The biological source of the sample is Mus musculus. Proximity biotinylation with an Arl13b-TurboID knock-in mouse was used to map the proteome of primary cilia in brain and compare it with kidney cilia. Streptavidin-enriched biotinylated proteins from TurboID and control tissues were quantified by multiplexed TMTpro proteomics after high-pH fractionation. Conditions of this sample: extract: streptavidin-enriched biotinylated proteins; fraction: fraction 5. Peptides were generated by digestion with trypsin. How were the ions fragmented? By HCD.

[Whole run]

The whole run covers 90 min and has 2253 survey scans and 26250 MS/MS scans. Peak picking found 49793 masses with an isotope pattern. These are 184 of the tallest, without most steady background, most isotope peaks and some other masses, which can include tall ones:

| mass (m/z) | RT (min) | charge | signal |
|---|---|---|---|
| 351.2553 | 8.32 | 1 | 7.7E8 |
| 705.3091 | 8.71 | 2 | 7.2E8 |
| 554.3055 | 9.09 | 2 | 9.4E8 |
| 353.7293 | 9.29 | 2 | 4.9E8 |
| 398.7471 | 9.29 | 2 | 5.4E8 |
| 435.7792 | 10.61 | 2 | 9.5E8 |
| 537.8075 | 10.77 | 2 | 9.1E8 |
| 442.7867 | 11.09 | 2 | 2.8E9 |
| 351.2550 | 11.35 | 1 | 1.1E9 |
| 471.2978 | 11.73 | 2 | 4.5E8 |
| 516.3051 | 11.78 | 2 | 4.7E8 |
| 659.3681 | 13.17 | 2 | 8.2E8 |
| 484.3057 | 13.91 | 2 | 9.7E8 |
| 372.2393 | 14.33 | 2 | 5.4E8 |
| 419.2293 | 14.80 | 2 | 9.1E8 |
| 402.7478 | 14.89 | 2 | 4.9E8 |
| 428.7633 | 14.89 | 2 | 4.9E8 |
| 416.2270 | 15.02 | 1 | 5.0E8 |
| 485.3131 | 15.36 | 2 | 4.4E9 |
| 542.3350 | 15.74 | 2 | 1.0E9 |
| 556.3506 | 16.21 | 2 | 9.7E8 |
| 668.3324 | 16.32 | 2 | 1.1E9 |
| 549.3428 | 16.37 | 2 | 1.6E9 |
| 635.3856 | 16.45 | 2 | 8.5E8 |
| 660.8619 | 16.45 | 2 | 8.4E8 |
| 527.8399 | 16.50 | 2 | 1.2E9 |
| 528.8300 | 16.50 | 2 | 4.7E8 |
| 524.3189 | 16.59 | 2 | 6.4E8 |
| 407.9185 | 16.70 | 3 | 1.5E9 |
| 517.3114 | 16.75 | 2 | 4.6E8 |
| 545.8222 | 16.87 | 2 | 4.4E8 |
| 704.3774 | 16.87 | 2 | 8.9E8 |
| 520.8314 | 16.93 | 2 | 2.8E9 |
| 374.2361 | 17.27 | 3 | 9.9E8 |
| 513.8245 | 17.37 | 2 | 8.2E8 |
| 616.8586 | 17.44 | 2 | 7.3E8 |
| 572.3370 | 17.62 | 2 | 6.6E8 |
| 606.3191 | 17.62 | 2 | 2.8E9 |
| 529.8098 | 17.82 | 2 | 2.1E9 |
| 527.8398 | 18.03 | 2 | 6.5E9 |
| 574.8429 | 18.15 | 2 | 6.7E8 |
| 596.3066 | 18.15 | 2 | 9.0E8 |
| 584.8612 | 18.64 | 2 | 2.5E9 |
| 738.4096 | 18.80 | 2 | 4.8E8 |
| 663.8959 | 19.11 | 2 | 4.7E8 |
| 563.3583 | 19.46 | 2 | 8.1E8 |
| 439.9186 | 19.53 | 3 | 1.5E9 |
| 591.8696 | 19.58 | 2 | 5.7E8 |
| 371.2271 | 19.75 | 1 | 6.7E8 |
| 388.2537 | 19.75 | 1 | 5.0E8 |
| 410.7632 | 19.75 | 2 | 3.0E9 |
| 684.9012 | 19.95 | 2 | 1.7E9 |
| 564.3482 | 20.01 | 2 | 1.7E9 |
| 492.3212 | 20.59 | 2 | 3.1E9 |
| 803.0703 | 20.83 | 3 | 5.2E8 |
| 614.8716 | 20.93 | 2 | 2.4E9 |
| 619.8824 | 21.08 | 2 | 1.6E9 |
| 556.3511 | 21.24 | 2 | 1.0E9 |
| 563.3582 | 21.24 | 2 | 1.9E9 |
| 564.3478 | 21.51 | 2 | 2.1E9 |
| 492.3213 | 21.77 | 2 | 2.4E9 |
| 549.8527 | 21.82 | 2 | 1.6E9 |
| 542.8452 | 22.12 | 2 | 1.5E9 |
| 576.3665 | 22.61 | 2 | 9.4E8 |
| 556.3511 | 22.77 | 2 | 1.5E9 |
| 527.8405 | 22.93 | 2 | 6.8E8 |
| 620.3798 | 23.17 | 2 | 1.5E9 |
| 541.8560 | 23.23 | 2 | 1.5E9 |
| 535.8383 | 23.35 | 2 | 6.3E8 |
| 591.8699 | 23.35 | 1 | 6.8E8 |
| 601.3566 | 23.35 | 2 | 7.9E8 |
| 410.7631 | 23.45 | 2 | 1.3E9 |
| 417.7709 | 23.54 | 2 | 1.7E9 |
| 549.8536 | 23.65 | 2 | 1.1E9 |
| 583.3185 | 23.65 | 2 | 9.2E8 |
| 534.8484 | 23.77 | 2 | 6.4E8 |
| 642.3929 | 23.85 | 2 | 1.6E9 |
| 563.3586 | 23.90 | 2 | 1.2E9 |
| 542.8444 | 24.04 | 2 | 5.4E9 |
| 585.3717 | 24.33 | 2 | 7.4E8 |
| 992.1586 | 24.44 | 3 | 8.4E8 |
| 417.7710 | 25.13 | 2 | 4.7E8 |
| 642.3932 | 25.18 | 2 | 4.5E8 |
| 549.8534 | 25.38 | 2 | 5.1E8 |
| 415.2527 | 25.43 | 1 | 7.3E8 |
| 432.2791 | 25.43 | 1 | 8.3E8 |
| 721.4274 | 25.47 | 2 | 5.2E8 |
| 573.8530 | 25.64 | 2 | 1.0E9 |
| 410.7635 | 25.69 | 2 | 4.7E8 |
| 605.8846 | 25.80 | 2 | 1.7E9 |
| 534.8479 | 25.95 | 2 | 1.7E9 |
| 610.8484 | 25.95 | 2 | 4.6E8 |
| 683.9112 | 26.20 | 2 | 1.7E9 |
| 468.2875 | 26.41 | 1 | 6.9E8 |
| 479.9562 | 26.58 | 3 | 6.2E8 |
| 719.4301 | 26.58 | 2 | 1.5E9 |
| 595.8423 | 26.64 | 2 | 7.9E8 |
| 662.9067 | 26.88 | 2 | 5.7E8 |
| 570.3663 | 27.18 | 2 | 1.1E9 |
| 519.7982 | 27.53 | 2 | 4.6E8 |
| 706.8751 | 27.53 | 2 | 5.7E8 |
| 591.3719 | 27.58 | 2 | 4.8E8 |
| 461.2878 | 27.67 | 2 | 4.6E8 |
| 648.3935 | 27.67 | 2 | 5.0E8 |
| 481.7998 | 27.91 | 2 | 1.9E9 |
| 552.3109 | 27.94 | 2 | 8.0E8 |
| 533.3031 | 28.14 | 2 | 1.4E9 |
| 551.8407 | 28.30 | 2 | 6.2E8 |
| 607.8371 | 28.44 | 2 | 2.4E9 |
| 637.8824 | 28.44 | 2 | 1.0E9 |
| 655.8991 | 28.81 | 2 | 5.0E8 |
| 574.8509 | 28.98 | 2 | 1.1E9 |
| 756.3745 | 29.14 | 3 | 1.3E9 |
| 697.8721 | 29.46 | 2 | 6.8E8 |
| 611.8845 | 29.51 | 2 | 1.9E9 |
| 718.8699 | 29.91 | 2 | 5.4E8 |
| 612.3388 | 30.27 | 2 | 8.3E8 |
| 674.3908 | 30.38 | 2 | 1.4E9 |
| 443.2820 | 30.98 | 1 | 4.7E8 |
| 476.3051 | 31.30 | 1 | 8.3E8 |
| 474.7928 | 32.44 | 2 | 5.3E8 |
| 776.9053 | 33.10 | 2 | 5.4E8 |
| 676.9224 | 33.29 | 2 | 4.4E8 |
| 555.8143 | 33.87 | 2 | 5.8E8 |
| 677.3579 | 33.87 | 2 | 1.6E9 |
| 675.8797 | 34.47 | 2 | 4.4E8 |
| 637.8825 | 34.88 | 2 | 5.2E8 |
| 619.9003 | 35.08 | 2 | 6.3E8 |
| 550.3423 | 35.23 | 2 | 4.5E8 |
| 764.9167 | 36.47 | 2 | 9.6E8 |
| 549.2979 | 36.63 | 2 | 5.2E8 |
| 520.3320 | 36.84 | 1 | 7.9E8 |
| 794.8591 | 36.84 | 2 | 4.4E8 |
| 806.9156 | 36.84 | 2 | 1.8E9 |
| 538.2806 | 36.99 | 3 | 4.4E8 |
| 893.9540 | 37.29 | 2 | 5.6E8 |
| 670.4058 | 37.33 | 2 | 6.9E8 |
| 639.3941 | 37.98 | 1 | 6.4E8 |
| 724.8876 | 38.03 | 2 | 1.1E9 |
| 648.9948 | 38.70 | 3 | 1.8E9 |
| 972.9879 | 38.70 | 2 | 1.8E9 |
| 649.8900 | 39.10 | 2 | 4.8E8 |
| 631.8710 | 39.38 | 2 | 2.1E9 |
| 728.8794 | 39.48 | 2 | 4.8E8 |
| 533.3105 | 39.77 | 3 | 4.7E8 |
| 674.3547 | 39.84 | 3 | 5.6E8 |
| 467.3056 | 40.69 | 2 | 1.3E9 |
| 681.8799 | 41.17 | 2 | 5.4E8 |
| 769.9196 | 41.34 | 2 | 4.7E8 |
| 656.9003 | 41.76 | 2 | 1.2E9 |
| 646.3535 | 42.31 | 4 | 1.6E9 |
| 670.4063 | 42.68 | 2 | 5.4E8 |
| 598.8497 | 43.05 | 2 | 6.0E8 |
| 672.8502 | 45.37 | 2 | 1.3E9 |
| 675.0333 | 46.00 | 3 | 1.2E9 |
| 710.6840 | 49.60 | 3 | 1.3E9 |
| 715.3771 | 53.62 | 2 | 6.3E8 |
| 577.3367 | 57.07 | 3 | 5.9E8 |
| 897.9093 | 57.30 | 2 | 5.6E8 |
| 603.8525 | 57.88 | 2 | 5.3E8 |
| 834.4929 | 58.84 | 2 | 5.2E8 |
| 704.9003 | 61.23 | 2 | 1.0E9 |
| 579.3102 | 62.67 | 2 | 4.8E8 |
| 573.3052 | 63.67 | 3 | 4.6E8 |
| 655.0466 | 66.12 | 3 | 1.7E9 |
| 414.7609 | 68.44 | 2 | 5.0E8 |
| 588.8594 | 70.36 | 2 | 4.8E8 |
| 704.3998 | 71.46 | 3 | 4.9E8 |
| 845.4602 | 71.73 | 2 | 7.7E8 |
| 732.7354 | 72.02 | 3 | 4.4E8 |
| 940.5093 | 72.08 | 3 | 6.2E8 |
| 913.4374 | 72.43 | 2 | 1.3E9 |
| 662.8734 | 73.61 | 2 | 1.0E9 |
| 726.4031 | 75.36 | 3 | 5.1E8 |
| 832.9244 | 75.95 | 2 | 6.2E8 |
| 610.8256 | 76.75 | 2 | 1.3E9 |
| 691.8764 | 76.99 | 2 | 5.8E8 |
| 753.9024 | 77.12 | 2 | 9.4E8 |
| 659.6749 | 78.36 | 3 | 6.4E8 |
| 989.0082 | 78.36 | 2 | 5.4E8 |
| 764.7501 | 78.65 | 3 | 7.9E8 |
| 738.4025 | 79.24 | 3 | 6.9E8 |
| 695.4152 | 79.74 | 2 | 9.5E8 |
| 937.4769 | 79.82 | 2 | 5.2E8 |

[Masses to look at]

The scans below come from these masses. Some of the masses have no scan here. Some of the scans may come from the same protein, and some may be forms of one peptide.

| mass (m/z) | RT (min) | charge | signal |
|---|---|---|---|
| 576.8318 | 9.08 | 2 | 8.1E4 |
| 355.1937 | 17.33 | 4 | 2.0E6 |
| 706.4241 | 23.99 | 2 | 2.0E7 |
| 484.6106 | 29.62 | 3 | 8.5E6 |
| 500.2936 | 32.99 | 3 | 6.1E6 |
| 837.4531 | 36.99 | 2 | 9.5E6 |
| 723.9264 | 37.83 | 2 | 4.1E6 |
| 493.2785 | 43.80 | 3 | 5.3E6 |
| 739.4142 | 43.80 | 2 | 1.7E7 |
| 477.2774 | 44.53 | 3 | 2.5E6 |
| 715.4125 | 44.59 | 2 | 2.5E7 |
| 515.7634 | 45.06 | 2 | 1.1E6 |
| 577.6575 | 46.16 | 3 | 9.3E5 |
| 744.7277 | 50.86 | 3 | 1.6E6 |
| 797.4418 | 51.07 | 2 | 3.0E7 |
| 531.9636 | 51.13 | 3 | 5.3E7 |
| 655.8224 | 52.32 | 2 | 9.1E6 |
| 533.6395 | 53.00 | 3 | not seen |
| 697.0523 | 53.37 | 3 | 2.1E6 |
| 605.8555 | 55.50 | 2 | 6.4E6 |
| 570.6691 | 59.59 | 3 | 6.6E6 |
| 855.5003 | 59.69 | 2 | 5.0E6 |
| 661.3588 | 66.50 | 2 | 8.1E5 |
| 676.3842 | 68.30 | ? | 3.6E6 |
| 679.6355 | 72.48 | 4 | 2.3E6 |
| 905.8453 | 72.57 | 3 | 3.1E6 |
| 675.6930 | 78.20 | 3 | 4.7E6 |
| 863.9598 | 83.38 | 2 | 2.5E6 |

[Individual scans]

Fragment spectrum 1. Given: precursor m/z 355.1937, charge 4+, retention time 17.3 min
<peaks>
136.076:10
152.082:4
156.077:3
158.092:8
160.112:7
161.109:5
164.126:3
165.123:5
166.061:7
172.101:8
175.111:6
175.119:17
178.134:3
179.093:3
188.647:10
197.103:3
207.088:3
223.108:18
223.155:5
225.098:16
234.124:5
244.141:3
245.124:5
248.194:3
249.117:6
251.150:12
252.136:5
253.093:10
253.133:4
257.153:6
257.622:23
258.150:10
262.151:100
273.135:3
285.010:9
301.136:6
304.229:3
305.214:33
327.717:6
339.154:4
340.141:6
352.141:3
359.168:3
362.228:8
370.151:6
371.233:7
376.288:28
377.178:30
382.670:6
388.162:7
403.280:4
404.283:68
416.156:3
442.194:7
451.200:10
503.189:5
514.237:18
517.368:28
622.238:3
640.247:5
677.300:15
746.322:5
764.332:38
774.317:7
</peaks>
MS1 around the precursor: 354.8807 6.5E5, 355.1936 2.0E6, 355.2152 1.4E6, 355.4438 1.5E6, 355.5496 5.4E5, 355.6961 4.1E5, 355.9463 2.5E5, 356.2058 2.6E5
Leading candidate: [TMTpro]-VLHSYHDSR - firm
From: Septin-6 (Septin6, Q9R1T4)
Identified fragments: 262.15 = y(2) | 404.28 = b(1) | 764.33 = y(6) | 305.21 = intact tag | 377.18 = y(3) | 376.29 = a(1) | 517.37 = b(2) | 257.62 = y(4)++ | 514.24 = y(4) | 175.12 = y(1) | 225.10 = int. HS | 677.30 = y(5) | 251.15 = int. LH | 253.09 = int. HD | 136.08 = imm Y | 451.20 = y(7)++ | 362.23 = b(4)-H2O++ | 158.09 = y(1)-NH3 | 388.16 = int. HSY | 371.23 = b(4)++ | 442.19 = y(7)-H2O++ | 327.72 = b(3)++ | 301.14 = y(7)+++ | 382.67 = y(6)++ | 370.15 = int. HSY-H2O | 503.19 = int. SYHD | 245.12 = y(2)-NH3 | 746.32 = y(6)-H2O | 223.16 = int. LH-CO | 339.15 = y(5)++ | 416.16 = int. YHD | 197.10 = int. HS-CO | 207.09 = int. HS-H2O | 359.17 = y(3)-H2O | 244.14 = y(2)-H2O

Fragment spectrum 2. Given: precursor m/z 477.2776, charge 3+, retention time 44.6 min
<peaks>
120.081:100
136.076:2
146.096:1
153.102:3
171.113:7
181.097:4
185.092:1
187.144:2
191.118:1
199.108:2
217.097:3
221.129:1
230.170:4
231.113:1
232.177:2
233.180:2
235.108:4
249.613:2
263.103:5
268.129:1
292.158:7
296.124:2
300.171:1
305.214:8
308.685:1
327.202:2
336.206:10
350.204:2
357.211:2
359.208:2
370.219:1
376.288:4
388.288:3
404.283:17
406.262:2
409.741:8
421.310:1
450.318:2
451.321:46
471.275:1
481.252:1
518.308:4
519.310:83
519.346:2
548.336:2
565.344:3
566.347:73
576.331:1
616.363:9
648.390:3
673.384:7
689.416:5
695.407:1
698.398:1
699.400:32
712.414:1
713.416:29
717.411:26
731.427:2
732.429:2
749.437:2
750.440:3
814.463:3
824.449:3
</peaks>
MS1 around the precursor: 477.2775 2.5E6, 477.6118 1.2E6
Leading candidate: [TMTpro]-VDPTFDK[TMTpro] - firm
From: Mitochondrial import inner membrane translocase subunit TIM44 (Timm44, O35857)
Identified fragments: 120.08 = imm F | 519.31 = b(2) | 566.35 = y(2) | 451.32 = y(1) | 699.40 = b(4)-H2O | 713.42 = y(3) | 717.41 = b(4) | 404.28 = b(1) | 616.36 = b(3) | 305.21 = intact tag | 171.11 = int. PT-CO | 263.10 = int. FD | 689.42 = a(4) | 235.11 = int. FD-CO | 376.29 = a(1) | 181.10 = int. PT-H2O | 814.46 = y(4) | 548.34 = y(2)-H2O | 357.21 = y(3)++ | 199.11 = int. PT | 695.41 = y(3)-H2O | 471.28 = precursor-H2O+++

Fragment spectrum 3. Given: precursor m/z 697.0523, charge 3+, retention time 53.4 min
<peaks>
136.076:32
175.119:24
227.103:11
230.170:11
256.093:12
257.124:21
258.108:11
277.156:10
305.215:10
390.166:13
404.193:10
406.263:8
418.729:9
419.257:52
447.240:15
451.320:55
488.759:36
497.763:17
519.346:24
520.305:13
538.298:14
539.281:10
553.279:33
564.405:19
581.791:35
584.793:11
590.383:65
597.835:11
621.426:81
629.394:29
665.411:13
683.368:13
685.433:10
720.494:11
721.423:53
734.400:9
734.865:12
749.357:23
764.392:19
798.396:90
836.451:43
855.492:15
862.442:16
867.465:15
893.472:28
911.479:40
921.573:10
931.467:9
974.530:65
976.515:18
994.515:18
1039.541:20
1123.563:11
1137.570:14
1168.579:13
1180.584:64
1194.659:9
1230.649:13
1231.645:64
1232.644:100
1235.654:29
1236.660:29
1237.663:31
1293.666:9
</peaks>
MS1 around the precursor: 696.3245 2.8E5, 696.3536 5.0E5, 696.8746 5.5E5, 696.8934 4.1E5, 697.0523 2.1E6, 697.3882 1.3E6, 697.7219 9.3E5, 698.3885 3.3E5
Leading candidate: [TMTpro]-NTYDLQESNVGLK[TMTpro] - firm
From: Septin-6 (Septin6, Q9R1T4)
Identified fragments: 798.40 = b(4) | 621.43 = y(3) | 451.32 = y(1) | 419.26 = b(1) | 911.48 = b(5) | 136.08 = imm Y | 893.47 = b(5)-H2O | 1039.54 = b(6) | 564.41 = y(2) | 1168.58 = b(7) | 520.31 = b(2) | 683.37 = b(3) | 720.49 = y(4) | 305.22 = intact tag | 921.57 = y(6)

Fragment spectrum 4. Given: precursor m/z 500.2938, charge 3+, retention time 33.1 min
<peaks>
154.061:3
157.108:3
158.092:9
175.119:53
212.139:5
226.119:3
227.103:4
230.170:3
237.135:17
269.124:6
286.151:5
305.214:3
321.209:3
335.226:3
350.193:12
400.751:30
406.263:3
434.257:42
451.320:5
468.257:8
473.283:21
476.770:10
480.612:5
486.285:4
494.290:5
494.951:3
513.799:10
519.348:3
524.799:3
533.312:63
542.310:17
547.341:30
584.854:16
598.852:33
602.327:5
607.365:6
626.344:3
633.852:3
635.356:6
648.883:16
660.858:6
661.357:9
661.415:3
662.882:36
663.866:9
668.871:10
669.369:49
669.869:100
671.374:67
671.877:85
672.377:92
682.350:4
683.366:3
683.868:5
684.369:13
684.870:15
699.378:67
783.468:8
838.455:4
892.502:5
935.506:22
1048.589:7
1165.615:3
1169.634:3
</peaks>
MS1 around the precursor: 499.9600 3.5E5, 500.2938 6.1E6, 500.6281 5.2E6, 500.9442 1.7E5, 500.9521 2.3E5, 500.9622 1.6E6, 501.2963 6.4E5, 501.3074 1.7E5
Leading candidate: [TMTpro]-ELPRPEGLQR - firm
From: Sepiapterin reductase (Spr, Q64105)
Identified fragments: 699.38 = y(6) | 533.31 = y(9)++ | 175.12 = y(1) | 434.26 = b(1) | 662.88 = b(9)++ | 598.85 = b(8)++ | 547.34 = b(2) | 400.75 = b(4)++ | 935.51 = y(8)-NH3 | 473.28 = y(4) | 542.31 = b(7)++ | 350.19 = y(6)++ | 513.80 = b(6)++ | 476.77 = y(8)++ | 158.09 = y(1)-NH3 | 783.47 = b(4)-NH3 | 468.26 = y(8)-NH3++ | 1048.59 = y(9)-NH3 | 494.29 = precursor-H2O+++ | 602.33 = y(5) | 286.15 = y(2)-NH3 | 838.46 = y(7)-NH3 | 227.10 = int. PE | 682.35 = y(6)-NH3 | 406.26 = a(1) | 524.80 = y(9)-NH3++ | 519.35 = a(2) | 305.21 = intact tag | 157.11 = y(1)-H2O

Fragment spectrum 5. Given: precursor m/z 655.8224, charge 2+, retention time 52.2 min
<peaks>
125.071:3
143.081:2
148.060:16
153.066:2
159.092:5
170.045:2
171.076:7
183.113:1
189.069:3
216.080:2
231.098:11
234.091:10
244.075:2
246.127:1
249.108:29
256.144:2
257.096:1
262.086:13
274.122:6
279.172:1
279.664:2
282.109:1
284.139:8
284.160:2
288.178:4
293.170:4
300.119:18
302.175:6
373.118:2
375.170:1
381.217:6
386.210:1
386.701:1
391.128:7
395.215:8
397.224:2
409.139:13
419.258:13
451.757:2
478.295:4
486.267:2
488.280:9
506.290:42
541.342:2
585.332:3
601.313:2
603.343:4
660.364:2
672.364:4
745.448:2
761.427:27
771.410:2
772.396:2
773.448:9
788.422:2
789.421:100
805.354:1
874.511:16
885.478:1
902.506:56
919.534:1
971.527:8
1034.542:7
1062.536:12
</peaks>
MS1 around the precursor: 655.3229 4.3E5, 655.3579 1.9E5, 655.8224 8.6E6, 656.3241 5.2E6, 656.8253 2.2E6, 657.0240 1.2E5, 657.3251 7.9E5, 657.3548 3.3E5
Leading candidate: [TMTpro]-NSPWLC[Carbamidomethyl]TE - firm
From: a variant or close relative of Septin-6 (Septin6, Q9R1T4)
Identified fragments: 789.42 = b(4) | 902.51 = b(5) | 506.29 = b(2) | 249.11 = y(2) | 761.43 = a(4) | 874.51 = a(5) | 148.06 = y(1) | 262.09 = int. C[Carbamidomethyl]T | 409.14 = y(3) | 419.26 = b(1) | 1062.54 = b(6) | 231.10 = y(2)-H2O | 234.09 = int. C[Carbamidomethyl]T-CO | 488.28 = b(2)-H2O | 284.14 = int. PW | 391.13 = y(3)-H2O | 1034.54 = a(6) | 274.12 = int. LC[Carbamidomethyl] | 159.09 = imm W | 478.30 = a(2) | 603.34 = b(3) | 585.33 = b(3)-H2O | 244.08 = int. C[Carbamidomethyl]T-H2O | 772.40 = b(4)-NH3 | 256.14 = int. PW-CO | 771.41 = b(4)-H2O | 397.22 = int. PWL | 885.48 = b(5)-NH3 | 246.13 = int. LC[Carbamidomethyl]-CO | 805.35 = y(6) | 375.17 = int. LC[Carbamidomethyl]T

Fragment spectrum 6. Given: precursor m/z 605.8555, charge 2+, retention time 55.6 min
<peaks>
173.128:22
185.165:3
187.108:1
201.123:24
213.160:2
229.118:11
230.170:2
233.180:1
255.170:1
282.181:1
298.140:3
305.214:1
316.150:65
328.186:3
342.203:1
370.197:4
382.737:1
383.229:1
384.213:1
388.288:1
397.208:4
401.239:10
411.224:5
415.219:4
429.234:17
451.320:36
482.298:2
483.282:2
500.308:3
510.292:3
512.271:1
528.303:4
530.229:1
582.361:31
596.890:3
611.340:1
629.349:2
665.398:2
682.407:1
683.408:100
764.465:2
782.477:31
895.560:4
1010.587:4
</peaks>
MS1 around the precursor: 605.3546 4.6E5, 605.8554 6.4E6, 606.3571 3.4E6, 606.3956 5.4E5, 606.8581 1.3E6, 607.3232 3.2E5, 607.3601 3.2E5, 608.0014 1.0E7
Leading candidate: SLDLVTMK[TMTpro] - firm
From: Septin-6 (Septin6, Q9R1T4) (or a close relative)
Identified fragments: 683.41 = y(3) | 316.15 = b(3) | 451.32 = y(1) | 582.36 = y(2) | 782.48 = y(4) | 201.12 = b(2) | 173.13 = a(2) | 429.23 = b(4) | 229.12 = int. LD | 401.24 = a(4) | 411.22 = b(4)-H2O | 1010.59 = y(6) | 895.56 = y(5) | 528.30 = b(5) | 500.31 = a(5) | 328.19 = int. DLV | 298.14 = b(3)-H2O | 185.17 = int. LV-CO | 510.29 = b(5)-H2O | 665.40 = y(3)-H2O | 764.47 = y(4)-H2O | 213.16 = int. LV | 629.35 = b(6) | 611.34 = b(6)-H2O | 305.21 = intact tag | 383.23 = y(4)-NH3++ | 342.20 = int. LDL | 382.74 = y(4)-H2O++

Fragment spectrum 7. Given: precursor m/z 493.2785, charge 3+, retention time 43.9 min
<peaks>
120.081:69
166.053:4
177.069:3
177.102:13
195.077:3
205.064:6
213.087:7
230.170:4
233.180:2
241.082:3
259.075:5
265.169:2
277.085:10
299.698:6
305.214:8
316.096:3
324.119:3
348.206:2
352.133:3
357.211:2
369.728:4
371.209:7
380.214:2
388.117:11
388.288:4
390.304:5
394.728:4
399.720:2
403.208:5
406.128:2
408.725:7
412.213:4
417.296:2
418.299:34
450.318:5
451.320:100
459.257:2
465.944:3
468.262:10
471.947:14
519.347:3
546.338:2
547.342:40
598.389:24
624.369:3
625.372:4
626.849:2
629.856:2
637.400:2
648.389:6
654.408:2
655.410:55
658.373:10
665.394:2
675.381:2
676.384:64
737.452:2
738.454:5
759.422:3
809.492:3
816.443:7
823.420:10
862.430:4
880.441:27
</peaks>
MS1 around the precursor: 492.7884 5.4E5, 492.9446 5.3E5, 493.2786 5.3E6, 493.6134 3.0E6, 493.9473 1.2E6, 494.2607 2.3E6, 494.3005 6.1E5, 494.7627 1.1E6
Leading candidate: [TMTpro]-LEEM[Oxidation]GFK[TMTpro] - good
From: Septin-6 (Septin6, Q9R1T4) (or a close relative)
Identified fragments: 451.32 = y(1) | 120.08 = imm F | 676.38 = b(3) | 655.41 = y(3) | 547.34 = b(2) | 418.30 = b(1) | 880.44 = b(5) | 598.39 = y(2) | 471.95 = precursor-CH4SO+++ | 388.12 = int. EEM[Oxidation]-H2O | 277.09 = int. EM[Oxidation] | 658.37 = b(3)-H2O | 823.42 = b(4) | 305.21 = intact tag | 816.44 = b(5)-CH4SO | 648.39 = a(3) | 205.06 = int. M[Oxidation]G | 299.70 = y(2)++ | 259.08 = int. EM[Oxidation]-H2O | 390.30 = a(1) | 862.43 = b(5)-H2O | 177.07 = int. M[Oxidation]G-CO | 759.42 = b(4)-CH4SO | 519.35 = a(2) | 352.13 = int. M[Oxidation]GF | 406.13 = int. EEM[Oxidation] | 637.40 = y(3)-H2O

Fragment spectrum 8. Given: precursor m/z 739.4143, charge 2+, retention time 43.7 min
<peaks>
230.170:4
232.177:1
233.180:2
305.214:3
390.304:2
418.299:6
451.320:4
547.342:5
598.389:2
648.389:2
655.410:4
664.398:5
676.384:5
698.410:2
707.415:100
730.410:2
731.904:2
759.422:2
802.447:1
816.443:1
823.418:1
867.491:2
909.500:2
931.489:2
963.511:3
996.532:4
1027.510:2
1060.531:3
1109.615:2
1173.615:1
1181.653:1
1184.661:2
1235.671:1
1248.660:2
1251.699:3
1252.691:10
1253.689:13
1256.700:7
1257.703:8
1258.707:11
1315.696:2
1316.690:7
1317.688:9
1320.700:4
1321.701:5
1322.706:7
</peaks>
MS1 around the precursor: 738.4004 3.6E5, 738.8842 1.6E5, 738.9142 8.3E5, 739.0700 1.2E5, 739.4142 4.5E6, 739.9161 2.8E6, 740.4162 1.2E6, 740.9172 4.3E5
The same neutral mass as scan 7, at another charge and at about the same time. Recurring here: that scan's b(1), b(2), b(3), b(4), y(1), y(2) and y(3).
Leading candidate: [TMTpro]-LEEM[Oxidation]GFK[TMTpro] - good
From: Septin-6 (Septin6, Q9R1T4) (or a close relative)
Identified fragments: 707.42 = precursor-CH4SO++ | 418.30 = b(1) | 676.38 = b(3) | 547.34 = b(2) | 451.32 = y(1) | 655.41 = y(3) | 996.53 = y(6)-CH4SO | 305.21 = intact tag | 1060.53 = y(6) | 963.51 = b(6)-CH4SO | 867.49 = y(5)-CH4SO | 759.42 = b(4)-CH4SO | 648.39 = a(3) | 730.41 = precursor-H2O++ | 390.30 = a(1) | 1027.51 = b(6) | 598.39 = y(2) | 931.49 = y(5) | 802.45 = y(4) | 816.44 = b(5)-CH4SO | 823.42 = b(4)

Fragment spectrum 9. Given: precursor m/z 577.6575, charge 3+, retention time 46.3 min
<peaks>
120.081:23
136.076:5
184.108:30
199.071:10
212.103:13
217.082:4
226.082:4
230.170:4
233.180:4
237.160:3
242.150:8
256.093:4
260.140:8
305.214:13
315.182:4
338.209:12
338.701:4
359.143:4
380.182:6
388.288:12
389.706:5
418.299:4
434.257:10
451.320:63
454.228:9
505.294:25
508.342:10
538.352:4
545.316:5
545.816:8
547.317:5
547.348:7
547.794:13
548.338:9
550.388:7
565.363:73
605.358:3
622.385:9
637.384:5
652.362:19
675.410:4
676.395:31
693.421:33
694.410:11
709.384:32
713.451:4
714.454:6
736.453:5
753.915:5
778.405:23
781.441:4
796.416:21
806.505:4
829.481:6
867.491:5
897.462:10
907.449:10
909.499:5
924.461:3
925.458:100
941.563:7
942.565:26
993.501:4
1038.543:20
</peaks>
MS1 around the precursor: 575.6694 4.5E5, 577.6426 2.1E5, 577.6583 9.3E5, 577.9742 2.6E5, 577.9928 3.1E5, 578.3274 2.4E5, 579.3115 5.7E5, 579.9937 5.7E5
Leading candidate: [TMTpro]-EAFGSELQNK[TMTpro] - firm
From: Nondiscriminating glutamyl-tRNA synthetase EARS2, mitochondrial (Ears2, Q9CXJ1)
Identified fragments: 925.46 = b(6) | 565.36 = y(2) | 451.32 = y(1) | 693.42 = y(3) | 709.38 = b(4) | 676.40 = y(3)-NH3 | 505.29 = b(2) | 120.08 = imm F | 778.41 = b(5)-H2O | 796.42 = b(5) | 1038.54 = b(7) | 652.36 = b(3) | 305.21 = intact tag | 897.46 = a(6) | 199.07 = int. SE-H2O | 907.45 = b(6)-H2O | 434.26 = b(1) | 548.34 = y(2)-NH3 | 242.15 = int. LQ | 338.70 = y(3)-NH3++ | 806.51 = y(4) | 217.08 = int. SE | 675.41 = y(3)-H2O

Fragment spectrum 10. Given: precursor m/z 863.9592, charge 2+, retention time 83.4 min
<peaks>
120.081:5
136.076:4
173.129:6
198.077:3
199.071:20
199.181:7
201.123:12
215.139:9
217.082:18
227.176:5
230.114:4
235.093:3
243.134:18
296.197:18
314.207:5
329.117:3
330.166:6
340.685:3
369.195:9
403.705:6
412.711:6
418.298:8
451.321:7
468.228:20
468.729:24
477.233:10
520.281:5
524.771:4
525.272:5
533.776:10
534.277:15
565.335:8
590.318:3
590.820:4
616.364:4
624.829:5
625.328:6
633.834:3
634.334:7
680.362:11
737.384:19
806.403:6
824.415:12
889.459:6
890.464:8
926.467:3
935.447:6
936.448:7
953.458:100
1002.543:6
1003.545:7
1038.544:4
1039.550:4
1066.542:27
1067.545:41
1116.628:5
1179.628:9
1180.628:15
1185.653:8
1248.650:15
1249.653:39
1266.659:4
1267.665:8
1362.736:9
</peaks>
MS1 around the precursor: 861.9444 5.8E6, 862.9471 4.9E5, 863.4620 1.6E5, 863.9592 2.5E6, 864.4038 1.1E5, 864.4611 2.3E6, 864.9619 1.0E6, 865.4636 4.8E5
Leading candidate: [TMTpro]-LM[Oxidation]DGSEILSLLES - firm
From: Band 4.1-like protein 3 (Epb41l3, Q9WV92)
Identified fragments: 953.46 = b(6) | 1066.54 = b(7) | 737.38 = b(4) | 296.20 = int. ILS-H2O | 217.08 = y(2)-H2O | 1248.65 = b(9)-H2O | 824.42 = b(5) | 680.36 = b(3) | 1179.63 = b(8) | 565.34 = b(2) | 418.30 = b(1) | 1003.55 = b(7)-CH4SO M+1 | 936.45 = b(6)-H2O M+1 | 889.46 = b(6)-CH4SO | 1002.54 = b(7)-CH4SO | 935.45 = b(6)-H2O | 806.40 = b(5)-H2O | 330.17 = y(3)-H2O | 314.21 = int. ILS | 616.36 = b(3)-CH4SO | 1039.55 = a(7) M+1 | 1266.66 = b(9) | 1038.54 = a(7) | 235.09 = y(2)

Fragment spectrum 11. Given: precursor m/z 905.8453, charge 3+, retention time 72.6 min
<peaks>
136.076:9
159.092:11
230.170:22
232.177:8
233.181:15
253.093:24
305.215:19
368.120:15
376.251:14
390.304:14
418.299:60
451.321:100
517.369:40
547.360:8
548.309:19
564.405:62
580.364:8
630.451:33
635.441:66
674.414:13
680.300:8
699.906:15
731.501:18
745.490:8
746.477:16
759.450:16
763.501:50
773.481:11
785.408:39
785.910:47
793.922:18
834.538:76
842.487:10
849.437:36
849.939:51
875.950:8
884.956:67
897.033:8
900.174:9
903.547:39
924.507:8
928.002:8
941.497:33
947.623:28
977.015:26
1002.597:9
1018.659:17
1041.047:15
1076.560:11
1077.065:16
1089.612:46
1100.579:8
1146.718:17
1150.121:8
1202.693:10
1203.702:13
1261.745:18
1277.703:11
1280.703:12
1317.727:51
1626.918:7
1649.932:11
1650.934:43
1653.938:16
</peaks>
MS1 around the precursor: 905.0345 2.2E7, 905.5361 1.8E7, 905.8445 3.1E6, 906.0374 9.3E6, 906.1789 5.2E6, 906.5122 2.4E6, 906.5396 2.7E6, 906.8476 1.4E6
Leading candidate: [TMTpro]-IVITGDADIDHDQALAQAIK[TMTpro] - firm
From: Band 4.1-like protein 3 (Epb41l3, Q9WV92)
Identified fragments: 451.32 = y(1) | 834.54 = y(5) | 884.96 = b(14)++ | 635.44 = y(3) | 564.41 = y(2) | 418.30 = b(1) | 1317.73 = b(10) | 849.94 = b(13)++ M+1 | 763.50 = y(4) | 785.91 = b(12)++ M+1 | 1089.61 = b(8) | 517.37 = b(2) | 785.41 = b(12)++ | 903.55 = b(6) | 849.44 = b(13)++ | 941.50 = b(15)++ | 630.45 = b(3) | 947.62 = y(6) | 977.02 = b(16)++ | 253.09 = int. DH | 305.22 = intact tag | 1261.75 = y(9) | 731.50 = b(4) | 1146.72 = y(8) | 1018.66 = y(7) | 746.48 = y(4)-NH3 | 1077.07 = b(18)++ M+1 | 368.12 = int. DHD | 1041.05 = b(17)++ | 699.91 = y(10)++ | 390.30 = a(1) | 1203.70 = b(9) M+1 | 1076.56 = b(18)++ | 1202.69 = b(9) | 900.17 = precursor-NH3+++ | 745.49 = y(4)-H2O | 875.95 = b(14)-H2O++ | 1626.92 = y(12)

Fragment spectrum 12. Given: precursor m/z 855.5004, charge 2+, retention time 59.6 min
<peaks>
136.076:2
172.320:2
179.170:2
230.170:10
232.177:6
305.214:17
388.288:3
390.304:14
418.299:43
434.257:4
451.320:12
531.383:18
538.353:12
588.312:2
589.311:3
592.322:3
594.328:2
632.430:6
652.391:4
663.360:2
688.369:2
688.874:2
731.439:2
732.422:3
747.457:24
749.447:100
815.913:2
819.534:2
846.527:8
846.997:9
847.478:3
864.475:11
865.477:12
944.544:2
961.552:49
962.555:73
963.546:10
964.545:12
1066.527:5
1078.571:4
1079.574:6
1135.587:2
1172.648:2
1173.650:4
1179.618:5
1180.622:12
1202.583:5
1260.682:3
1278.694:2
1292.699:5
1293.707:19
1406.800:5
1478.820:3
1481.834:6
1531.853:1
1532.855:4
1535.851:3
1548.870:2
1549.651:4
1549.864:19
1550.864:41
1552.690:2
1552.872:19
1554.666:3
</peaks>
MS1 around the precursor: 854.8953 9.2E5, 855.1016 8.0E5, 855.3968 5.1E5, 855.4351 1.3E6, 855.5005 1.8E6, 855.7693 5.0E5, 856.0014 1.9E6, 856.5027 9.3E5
Leading candidate: [TMTpro]-ILTDVDPNSK[TMTpro] - firm
From: Aldehyde dehydrogenase family 3 member A2 (Aldh3a2, P47740)
Identified fragments: 749.45 = y(4) | 961.55 = b(6) | 418.30 = b(1) | 747.46 = b(4) | 531.38 = b(2) | 305.21 = intact tag | 390.30 = a(1) | 865.48 = y(5) M+1 | 451.32 = y(1) | 538.35 = y(2) | 964.55 = y(6) M+1 | 864.48 = y(5) | 963.55 = y(6) | 846.53 = b(5) | 632.43 = b(3) | 1179.62 = y(8) | 1292.70 = y(9) | 1078.57 = y(7) | 652.39 = y(3) | 732.42 = y(4)-NH3 | 731.44 = y(4)-H2O | 1172.65 = b(8)

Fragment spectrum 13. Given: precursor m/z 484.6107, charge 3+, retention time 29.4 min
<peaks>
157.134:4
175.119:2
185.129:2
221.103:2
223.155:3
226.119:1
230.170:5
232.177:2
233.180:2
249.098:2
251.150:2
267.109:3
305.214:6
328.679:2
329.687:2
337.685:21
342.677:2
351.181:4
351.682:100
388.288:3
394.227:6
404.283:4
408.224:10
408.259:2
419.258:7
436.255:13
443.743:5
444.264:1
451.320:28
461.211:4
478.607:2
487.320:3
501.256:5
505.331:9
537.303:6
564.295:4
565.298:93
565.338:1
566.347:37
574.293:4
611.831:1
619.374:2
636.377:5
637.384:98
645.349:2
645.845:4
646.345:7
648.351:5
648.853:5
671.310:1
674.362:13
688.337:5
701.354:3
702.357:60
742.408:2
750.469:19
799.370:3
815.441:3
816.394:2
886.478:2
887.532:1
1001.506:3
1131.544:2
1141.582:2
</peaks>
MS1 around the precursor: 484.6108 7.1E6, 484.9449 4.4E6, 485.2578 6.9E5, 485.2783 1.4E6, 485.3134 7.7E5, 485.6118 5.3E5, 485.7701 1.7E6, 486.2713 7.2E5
Leading candidate: [TMTpro]-MEHIADK[TMTpro] - firm
From: ATP-sensitive inward rectifier potassium channel 10 (Kcnj10, Q9JM63)
Identified fragments: 351.68 = b(3)++ | 637.38 = y(3) | 565.30 = b(2) | 702.36 = b(3) | 566.35 = y(2) | 451.32 = y(1) | 750.47 = y(4) | 674.36 = a(3) | 436.26 = b(1) | 408.22 = b(4)++ | 305.21 = intact tag | 537.30 = a(2) | 443.74 = b(5)++ | 501.26 = b(6)++ | 157.13 = int. IA-CO | 267.11 = int. EH | 223.16 = int. HI-CO | 815.44 = b(4) | 1001.51 = b(6) | 408.26 = a(1) | 185.13 = int. IA | 342.68 = b(3)-H2O++ | 478.61 = precursor-H2O+++ | 619.37 = y(3)-H2O | 251.15 = int. HI | 886.48 = b(5) | 249.10 = int. EH-H2O | 444.26 = y(5)++ | 887.53 = y(5)

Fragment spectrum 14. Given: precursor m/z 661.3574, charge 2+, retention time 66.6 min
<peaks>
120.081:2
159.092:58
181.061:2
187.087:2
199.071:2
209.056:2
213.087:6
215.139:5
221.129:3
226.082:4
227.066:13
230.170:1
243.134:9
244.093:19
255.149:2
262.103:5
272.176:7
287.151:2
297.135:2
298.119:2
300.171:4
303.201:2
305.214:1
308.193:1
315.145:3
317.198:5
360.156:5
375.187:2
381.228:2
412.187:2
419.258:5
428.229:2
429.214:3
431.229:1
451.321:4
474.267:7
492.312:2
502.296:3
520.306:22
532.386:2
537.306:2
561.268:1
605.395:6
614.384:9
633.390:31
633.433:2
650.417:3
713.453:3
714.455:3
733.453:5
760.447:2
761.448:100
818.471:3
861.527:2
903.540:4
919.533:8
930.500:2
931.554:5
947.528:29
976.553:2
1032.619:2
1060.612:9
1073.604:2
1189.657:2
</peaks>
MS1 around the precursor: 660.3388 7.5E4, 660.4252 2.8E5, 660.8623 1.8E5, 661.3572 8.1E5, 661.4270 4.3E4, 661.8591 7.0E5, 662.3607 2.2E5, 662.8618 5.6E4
Leading candidate: [TMTpro]-NTIQWLEN - firm
From: Kinesin-1 heavy chain (Kif5b, Q61768)
Identified fragments: 761.45 = b(4) | 159.09 = imm W | 633.39 = b(3) | 947.53 = b(5) | 520.31 = b(2) | 244.09 = y(2)-H2O | 243.13 = int. LE | 1060.61 = b(6) | 919.53 = a(5) | 272.18 = int. WL-CO | 605.40 = a(3) | 733.45 = a(4) | 215.14 = int. TI | 262.10 = y(2) | 419.26 = b(1) | 300.17 = int. WL | 315.15 = int. QW | 429.21 = int. WLE | 502.30 = b(2)-H2O | 287.15 = int. QW-CO | 428.23 = int. IQW | 492.31 = a(2) | 375.19 = y(3) | 1032.62 = a(6) | 1189.66 = b(7) | 930.50 = b(5)-NH3 | 561.27 = y(4) | 305.21 = intact tag

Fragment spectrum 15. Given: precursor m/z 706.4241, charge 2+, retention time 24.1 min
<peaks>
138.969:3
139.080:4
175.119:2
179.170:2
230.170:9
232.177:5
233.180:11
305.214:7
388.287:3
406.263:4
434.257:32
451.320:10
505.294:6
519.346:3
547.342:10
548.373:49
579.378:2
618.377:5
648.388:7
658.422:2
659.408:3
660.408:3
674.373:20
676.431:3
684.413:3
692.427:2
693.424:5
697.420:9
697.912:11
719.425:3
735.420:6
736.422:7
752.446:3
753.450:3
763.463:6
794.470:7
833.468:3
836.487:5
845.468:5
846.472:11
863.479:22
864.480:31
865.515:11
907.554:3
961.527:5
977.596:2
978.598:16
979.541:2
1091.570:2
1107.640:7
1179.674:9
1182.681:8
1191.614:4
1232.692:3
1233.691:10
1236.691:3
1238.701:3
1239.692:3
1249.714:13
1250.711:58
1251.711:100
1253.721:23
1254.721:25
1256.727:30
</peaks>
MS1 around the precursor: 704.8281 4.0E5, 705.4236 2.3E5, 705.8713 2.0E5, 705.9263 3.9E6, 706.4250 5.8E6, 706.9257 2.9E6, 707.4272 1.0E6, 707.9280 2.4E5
Leading candidate: [TMTpro]-EALTNQK[TMTpro] - firm
From: MAP/microtubule affinity-regulating kinase 4 (Mark4, Q8CIP4)
Identified fragments: 434.26 = b(1) | 978.60 = y(6) | 697.91 = precursor-NH3++ | 451.32 = y(1) | 697.42 = precursor-H2O++ | 305.21 = intact tag | 794.47 = y(4) | 505.29 = b(2) | 961.53 = b(6) | 693.42 = y(3) | 618.38 = b(3) | 406.26 = a(1) | 907.55 = y(5) | 719.43 = b(4) | 833.47 = b(5) | 579.38 = y(2)

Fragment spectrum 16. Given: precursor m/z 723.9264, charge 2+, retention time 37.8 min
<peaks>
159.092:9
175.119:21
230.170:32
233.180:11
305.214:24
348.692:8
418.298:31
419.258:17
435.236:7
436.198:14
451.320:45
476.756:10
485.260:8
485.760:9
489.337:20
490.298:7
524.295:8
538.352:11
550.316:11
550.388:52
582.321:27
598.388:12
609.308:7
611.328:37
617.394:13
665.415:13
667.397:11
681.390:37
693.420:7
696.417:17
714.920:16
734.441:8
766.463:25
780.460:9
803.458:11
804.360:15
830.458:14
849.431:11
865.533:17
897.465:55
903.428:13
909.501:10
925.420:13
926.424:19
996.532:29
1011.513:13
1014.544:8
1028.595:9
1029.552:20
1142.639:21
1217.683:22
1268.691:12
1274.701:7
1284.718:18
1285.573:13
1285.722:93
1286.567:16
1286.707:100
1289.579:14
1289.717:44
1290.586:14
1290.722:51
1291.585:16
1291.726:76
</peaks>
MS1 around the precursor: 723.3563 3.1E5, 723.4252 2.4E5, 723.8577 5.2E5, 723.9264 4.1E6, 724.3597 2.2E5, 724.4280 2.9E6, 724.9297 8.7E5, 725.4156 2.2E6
Leading candidate: [TMTpro]-NYVTDVK[TMTpro] - firm
From: Teneurin-2 (Tenm2, Q9WTS5)
Identified fragments: 897.47 = b(5) | 550.39 = y(2) | 451.32 = y(1) | 681.39 = b(3) | 996.53 = b(6) | 582.32 = b(2) | 766.46 = y(4) | 305.21 = intact tag | 419.26 = b(1) | 865.53 = y(5) | 714.92 = precursor-H2O++ | 665.42 = y(3) | 1028.60 = y(6)

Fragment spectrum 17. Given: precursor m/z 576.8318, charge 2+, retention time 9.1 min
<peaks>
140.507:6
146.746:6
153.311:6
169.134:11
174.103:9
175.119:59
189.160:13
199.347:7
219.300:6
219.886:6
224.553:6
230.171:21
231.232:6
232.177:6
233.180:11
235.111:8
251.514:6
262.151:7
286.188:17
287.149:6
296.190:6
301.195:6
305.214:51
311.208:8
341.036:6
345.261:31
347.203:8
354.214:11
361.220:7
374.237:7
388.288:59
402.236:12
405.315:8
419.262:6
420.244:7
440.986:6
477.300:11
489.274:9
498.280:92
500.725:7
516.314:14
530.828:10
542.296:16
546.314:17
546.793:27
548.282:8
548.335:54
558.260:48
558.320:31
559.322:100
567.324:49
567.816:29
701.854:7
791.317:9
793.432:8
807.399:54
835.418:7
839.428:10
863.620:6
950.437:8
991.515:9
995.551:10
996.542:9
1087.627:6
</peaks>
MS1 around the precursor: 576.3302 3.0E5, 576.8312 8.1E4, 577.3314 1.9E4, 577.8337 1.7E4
Leading candidate: no reliable match

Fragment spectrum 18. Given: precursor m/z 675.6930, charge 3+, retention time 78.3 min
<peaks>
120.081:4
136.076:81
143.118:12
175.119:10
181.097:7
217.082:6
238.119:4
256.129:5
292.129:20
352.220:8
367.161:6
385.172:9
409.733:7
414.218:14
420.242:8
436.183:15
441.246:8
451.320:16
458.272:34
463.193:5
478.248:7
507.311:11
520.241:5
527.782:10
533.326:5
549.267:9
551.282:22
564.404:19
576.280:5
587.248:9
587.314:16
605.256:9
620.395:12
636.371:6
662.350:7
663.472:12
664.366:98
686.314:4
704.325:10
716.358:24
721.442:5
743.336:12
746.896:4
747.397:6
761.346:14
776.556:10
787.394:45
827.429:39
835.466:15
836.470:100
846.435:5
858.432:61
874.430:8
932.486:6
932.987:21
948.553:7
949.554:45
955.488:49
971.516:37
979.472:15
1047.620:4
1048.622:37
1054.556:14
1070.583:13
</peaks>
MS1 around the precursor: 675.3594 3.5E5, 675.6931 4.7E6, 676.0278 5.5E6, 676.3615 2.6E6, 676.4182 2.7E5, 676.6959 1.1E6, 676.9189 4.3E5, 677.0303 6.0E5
Leading candidate: [TMTpro]-DMLYQVLAAEEPSVR - firm
From: Sepiapterin reductase (Spr, Q64105)
Identified fragments: 664.37 = b(3) | 136.08 = imm Y | 858.43 = y(8) | 955.49 = b(5) | 787.39 = y(7) | 827.43 = b(4) | 971.52 = y(9) | 458.27 = y(4) | 716.36 = y(6) | 551.28 = b(2) | 292.13 = int. YQ | 587.31 = y(5) | 1054.56 = b(6) | 1070.58 = y(10) | 175.12 = y(1) | 420.24 = b(1) | 441.25 = y(4)-NH3 | 636.37 = a(3)

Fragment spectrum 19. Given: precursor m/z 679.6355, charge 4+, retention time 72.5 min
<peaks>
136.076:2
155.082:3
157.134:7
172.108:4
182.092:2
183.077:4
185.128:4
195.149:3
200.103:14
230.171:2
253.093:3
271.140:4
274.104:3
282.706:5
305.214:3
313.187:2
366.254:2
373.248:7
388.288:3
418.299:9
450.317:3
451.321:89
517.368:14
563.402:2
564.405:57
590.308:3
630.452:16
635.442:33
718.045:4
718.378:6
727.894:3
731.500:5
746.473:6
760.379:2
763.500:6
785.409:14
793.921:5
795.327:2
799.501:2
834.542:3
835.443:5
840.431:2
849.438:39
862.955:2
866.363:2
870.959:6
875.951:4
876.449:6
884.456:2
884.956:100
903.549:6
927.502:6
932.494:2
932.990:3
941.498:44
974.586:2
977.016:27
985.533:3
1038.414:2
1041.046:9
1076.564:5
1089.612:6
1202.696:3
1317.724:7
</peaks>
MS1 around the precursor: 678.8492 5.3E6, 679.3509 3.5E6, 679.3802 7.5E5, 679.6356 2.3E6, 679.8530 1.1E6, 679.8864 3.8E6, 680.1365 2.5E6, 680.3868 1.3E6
Same neutral mass as scan 11, at another charge and at about the same time. Recurring here: scan 11's b(16)++, b(17)++, b(18)++, y(1), y(2), y(3), y(4) and y(5).
Leading candidate: [TMTpro]-IVITGDADIDHDQALAQAIK[TMTpro] - firm
From: Band 4.1-like protein 3 (Epb41l3, Q9WV92)
Identified fragments: 884.96 = b(14)++ | 451.32 = y(1) | 564.41 = y(2) | 941.50 = b(15)++ | 849.44 = b(13)++ | 635.44 = y(3) | 977.02 = b(16)++ | 630.45 = b(3) | 517.37 = b(2) | 200.10 = int. QA | 785.41 = b(12)++ | 418.30 = b(1) | 1041.05 = b(17)++ | 1317.72 = b(10) | 157.13 = int. AL-CO | 1089.61 = b(8) | 763.50 = y(4) | 903.55 = b(6) | 876.45 = b(14)-NH3++ | 746.47 = y(4)-NH3 | 1076.56 = b(18)++ | 731.50 = b(4) | 282.71 = y(2)++ | 271.14 = int. AQA | 185.13 = int. AL | 875.95 = b(14)-H2O++ | 172.11 = int. QA-CO | 727.89 = b(11)++ | 1202.70 = b(9) | 834.54 = y(5) | 932.99 = b(15)-NH3++ | 274.10 = int. TGD | 305.21 = intact tag | 253.09 = int. DH | 313.19 = int. QAL | 862.96 = y(13)-NH3++ | 932.49 = b(15)-H2O++ | 840.43 = b(13)-H2O++ | 974.59 = b(7)

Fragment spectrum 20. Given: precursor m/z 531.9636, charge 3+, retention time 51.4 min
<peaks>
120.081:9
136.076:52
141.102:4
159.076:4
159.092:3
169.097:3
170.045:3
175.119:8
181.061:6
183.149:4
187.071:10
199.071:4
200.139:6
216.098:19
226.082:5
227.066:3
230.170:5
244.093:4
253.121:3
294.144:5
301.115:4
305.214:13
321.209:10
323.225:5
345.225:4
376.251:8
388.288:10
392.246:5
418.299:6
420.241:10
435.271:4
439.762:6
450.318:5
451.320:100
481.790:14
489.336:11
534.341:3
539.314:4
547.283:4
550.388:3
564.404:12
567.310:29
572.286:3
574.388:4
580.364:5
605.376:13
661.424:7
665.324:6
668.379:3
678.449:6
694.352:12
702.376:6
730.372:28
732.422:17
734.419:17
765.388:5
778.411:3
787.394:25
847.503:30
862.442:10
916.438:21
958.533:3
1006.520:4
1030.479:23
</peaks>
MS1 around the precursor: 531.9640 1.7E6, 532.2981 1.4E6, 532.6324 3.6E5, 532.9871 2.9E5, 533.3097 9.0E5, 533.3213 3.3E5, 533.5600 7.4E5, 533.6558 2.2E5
Leading candidate: [TMTpro]-DFYGENIK[TMTpro] - firm
From: Aldehyde dehydrogenase family 3 member A2 (Aldh3a2, P47740)
Identified fragments: 451.32 = y(1) | 136.08 = imm Y | 567.31 = b(2) | 730.37 = b(3) | 787.39 = b(4) | 1030.48 = b(6) | 916.44 = b(5) | 216.10 = int. EN-CO | 305.21 = intact tag | 564.40 = y(2) | 420.24 = b(1) | 187.07 = int. GE | 120.08 = imm F | 661.42 = y(3)-NH3 | 678.45 = y(3) | 702.38 = a(3) | 392.25 = a(1) | 226.08 = int. EN-H2O | 301.12 = int. GEN | 244.09 = int. EN | 159.08 = int. GE-CO | 539.31 = a(2)

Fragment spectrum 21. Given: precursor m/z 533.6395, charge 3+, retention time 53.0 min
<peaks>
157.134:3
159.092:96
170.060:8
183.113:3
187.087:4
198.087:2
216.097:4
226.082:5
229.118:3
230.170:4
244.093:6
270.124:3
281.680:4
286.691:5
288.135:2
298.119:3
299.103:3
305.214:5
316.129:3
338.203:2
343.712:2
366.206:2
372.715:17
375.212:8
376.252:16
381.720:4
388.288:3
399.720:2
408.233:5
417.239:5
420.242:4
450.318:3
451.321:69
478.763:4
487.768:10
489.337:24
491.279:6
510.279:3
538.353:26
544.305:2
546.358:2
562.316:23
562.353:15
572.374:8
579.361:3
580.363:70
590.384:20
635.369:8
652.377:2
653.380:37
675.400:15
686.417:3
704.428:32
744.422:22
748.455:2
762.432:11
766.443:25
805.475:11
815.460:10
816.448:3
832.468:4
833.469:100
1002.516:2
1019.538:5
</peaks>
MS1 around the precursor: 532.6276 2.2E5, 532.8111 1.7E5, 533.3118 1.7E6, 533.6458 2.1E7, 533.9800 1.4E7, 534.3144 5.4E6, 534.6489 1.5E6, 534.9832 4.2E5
Leading candidate: [TMTpro]-ALTNEWEK[TMTpro] - firm
From: Band 4.1-like protein 3 (Epb41l3, Q9WV92)
Identified fragments: 833.47 = b(5) | 159.09 = imm W | 580.36 = y(2) | 451.32 = y(1) | 704.43 = b(4) | 766.44 = y(3) | 489.34 = b(2) | 590.38 = b(3) | 376.25 = b(1) | 562.35 = y(2)-H2O | 805.48 = a(5) | 815.46 = b(5)-H2O | 572.37 = b(3)-H2O | 375.21 = y(3)-NH3++ | 244.09 = int. NE | 226.08 = int. NE-H2O | 305.21 = intact tag | 281.68 = y(2)-H2O++ | 216.10 = int. TN | 816.45 = b(5)-NH3 | 686.42 = b(4)-H2O | 298.12 = int. EW-H2O | 316.13 = int. EW | 288.14 = int. EW-CO | 198.09 = int. TN-H2O | 1002.52 = b(6)-NH3

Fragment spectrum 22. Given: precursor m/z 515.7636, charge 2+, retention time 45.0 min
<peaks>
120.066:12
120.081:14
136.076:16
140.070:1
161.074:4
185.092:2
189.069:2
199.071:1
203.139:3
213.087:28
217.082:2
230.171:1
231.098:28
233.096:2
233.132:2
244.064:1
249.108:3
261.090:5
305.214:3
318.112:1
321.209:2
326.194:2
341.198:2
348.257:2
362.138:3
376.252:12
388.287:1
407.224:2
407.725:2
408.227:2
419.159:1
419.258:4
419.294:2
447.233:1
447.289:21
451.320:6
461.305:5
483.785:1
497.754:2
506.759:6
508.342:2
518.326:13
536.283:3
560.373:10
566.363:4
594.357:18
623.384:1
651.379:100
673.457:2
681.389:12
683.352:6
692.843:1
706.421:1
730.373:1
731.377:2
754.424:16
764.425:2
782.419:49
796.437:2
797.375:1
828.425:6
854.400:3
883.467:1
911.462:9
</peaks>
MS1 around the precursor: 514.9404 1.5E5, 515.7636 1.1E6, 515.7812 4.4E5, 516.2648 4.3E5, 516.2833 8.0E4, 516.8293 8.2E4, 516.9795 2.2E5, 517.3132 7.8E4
Leading candidate: [TMTpro]-AAFGMET - firm
From: Cholesterol 24-hydroxylase (Cyp46a1, Q9WVK8)
Identified fragments: 651.38 = b(4) | 782.42 = b(5) | 231.10 = y(2)-H2O | 447.29 = b(2) | 594.36 = b(3) | 754.42 = a(5) | 120.08 = imm F | 120.07 = y(1) | 376.25 = b(1) | 911.46 = b(6) | 506.76 = precursor-H2O++ | 261.09 = int. ME | 161.07 = int. GM-CO | 566.36 = a(3) | 362.14 = y(3)-H2O | 305.21 = intact tag | 249.11 = y(2) | 348.26 = a(1) | 189.07 = int. GM | 419.29 = a(2) | 233.10 = int. ME-CO | 883.47 = a(6) | 318.11 = int. GME | 623.38 = a(4) | 419.16 = y(4)-H2O

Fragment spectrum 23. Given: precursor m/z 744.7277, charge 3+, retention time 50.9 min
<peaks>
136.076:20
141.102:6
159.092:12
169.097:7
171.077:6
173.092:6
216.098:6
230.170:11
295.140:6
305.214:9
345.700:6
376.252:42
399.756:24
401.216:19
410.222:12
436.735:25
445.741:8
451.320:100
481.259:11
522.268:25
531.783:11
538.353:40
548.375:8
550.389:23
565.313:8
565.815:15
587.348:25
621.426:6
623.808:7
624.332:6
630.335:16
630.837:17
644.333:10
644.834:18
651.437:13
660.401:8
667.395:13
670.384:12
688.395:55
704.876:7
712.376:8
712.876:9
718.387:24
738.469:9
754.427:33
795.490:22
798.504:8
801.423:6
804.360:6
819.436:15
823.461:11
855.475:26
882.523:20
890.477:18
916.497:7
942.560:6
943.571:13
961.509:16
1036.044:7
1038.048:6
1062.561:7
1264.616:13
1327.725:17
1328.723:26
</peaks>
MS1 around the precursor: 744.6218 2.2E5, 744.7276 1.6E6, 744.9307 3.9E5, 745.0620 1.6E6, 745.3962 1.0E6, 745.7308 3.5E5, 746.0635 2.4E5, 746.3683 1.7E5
Leading candidate: [TMTpro]-GC[Carbamidomethyl]PVTAATSDLTSESK[TMTpro] - firm
From: Holocytochrome c-type synthase (Hccs, P53702)
Identified fragments: 451.32 = y(1) | 538.35 = y(2) | 754.43 = y(4) | 855.48 = y(5) | 522.27 = b(2) | 718.39 = b(4) | 890.48 = b(6) | 961.51 = b(7) | 819.44 = b(5) | 1264.62 = b(10) | 667.40 = y(3) | 305.21 = intact tag | 1062.56 = b(8) | 801.42 = b(5)-H2O

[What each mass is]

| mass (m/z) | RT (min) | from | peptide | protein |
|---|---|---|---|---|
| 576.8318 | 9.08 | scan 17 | unknown | - |
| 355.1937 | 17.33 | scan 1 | [TMTpro]-VLHSYHDSR | Septin6 |
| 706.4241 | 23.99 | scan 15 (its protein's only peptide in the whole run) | [TMTpro]-EALTNQK[TMTpro] | Mark4 (rests on one peptide) |
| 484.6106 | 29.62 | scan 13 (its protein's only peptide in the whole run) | [TMTpro]-MEHIADK[TMTpro] | Kcnj10 (rests on one peptide) |
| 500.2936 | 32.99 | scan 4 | [TMTpro]-ELPRPEGLQR | Spr |
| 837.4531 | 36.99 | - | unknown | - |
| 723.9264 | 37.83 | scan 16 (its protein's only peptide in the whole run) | [TMTpro]-NYVTDVK[TMTpro] | Tenm2 (rests on one peptide) |
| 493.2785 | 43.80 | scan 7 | [TMTpro]-LEEM[Oxidation]GFK[TMTpro] | Septin6 (or a close relative) |
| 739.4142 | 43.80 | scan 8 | [TMTpro]-LEEM[Oxidation]GFK[TMTpro] | Septin6 (or a close relative) |
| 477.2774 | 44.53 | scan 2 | [TMTpro]-VDPTFDK[TMTpro] | Timm44 |
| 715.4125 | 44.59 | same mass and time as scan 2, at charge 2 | [TMTpro]-VDPTFDK[TMTpro] | Timm44 |
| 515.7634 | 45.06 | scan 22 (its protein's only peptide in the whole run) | [TMTpro]-AAFGMET | Cyp46a1 (rests on one peptide) |
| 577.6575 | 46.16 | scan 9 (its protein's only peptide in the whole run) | [TMTpro]-EAFGSELQNK[TMTpro] | Ears2 (rests on one peptide) |
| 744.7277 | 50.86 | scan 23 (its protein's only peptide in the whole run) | [TMTpro]-GC[Carbamidomethyl]PVTAATSDLTSESK[TMTpro] | Hccs (rests on one peptide) |
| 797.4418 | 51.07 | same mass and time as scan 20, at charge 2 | [TMTpro]-DFYGENIK[TMTpro] | Aldh3a2 |
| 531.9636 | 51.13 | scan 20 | [TMTpro]-DFYGENIK[TMTpro] | Aldh3a2 |
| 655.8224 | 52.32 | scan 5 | [TMTpro]-NSPWLC[Carbamidomethyl]TE | a variant or close relative of Septin6 |
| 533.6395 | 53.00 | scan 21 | [TMTpro]-ALTNEWEK[TMTpro] | Epb41l3 |
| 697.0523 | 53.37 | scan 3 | [TMTpro]-NTYDLQESNVGLK[TMTpro] | Septin6 |
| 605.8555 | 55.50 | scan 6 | SLDLVTMK[TMTpro] | Septin6 (or a close relative) |
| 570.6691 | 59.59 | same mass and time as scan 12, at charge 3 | [TMTpro]-ILTDVDPNSK[TMTpro] | Aldh3a2 |
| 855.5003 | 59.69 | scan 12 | [TMTpro]-ILTDVDPNSK[TMTpro] | Aldh3a2 |
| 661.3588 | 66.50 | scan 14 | [TMTpro]-NTIQWLEN | Kif5b |
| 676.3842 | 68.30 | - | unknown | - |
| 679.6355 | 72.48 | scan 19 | [TMTpro]-IVITGDADIDHDQALAQAIK[TMTpro] | Epb41l3 |
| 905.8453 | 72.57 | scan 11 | [TMTpro]-IVITGDADIDHDQALAQAIK[TMTpro] | Epb41l3 |
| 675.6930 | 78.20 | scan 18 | [TMTpro]-DMLYQVLAAEEPSVR | Spr |
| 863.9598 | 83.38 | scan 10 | [TMTpro]-LM[Oxidation]DGSEILSLLES | Epb41l3 |

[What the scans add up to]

- Scans 1, 3, 5, 6, 7 and 8: 5 peptides of Septin-6 (Septin6, Q9R1T4) or of its close relatives.
- Scans 4 and 18: 2 peptides of Sepiapterin reductase (Spr, Q64105). These scans cover residues 86-95 and 179-193 of its 261 residues.
- Scans 10, 11, 19 and 21: 3 peptides of Band 4.1-like protein 3 (Epb41l3, Q9WV92). These scans cover residues 589-596, 631-643 and 881-900 of its 929 residues.
- Scans 12 and 20: 2 peptides of Aldehyde dehydrogenase family 3 member A2 (Aldh3a2, P47740). These scans cover residues 267-274 and 317-326 of its 484 residues.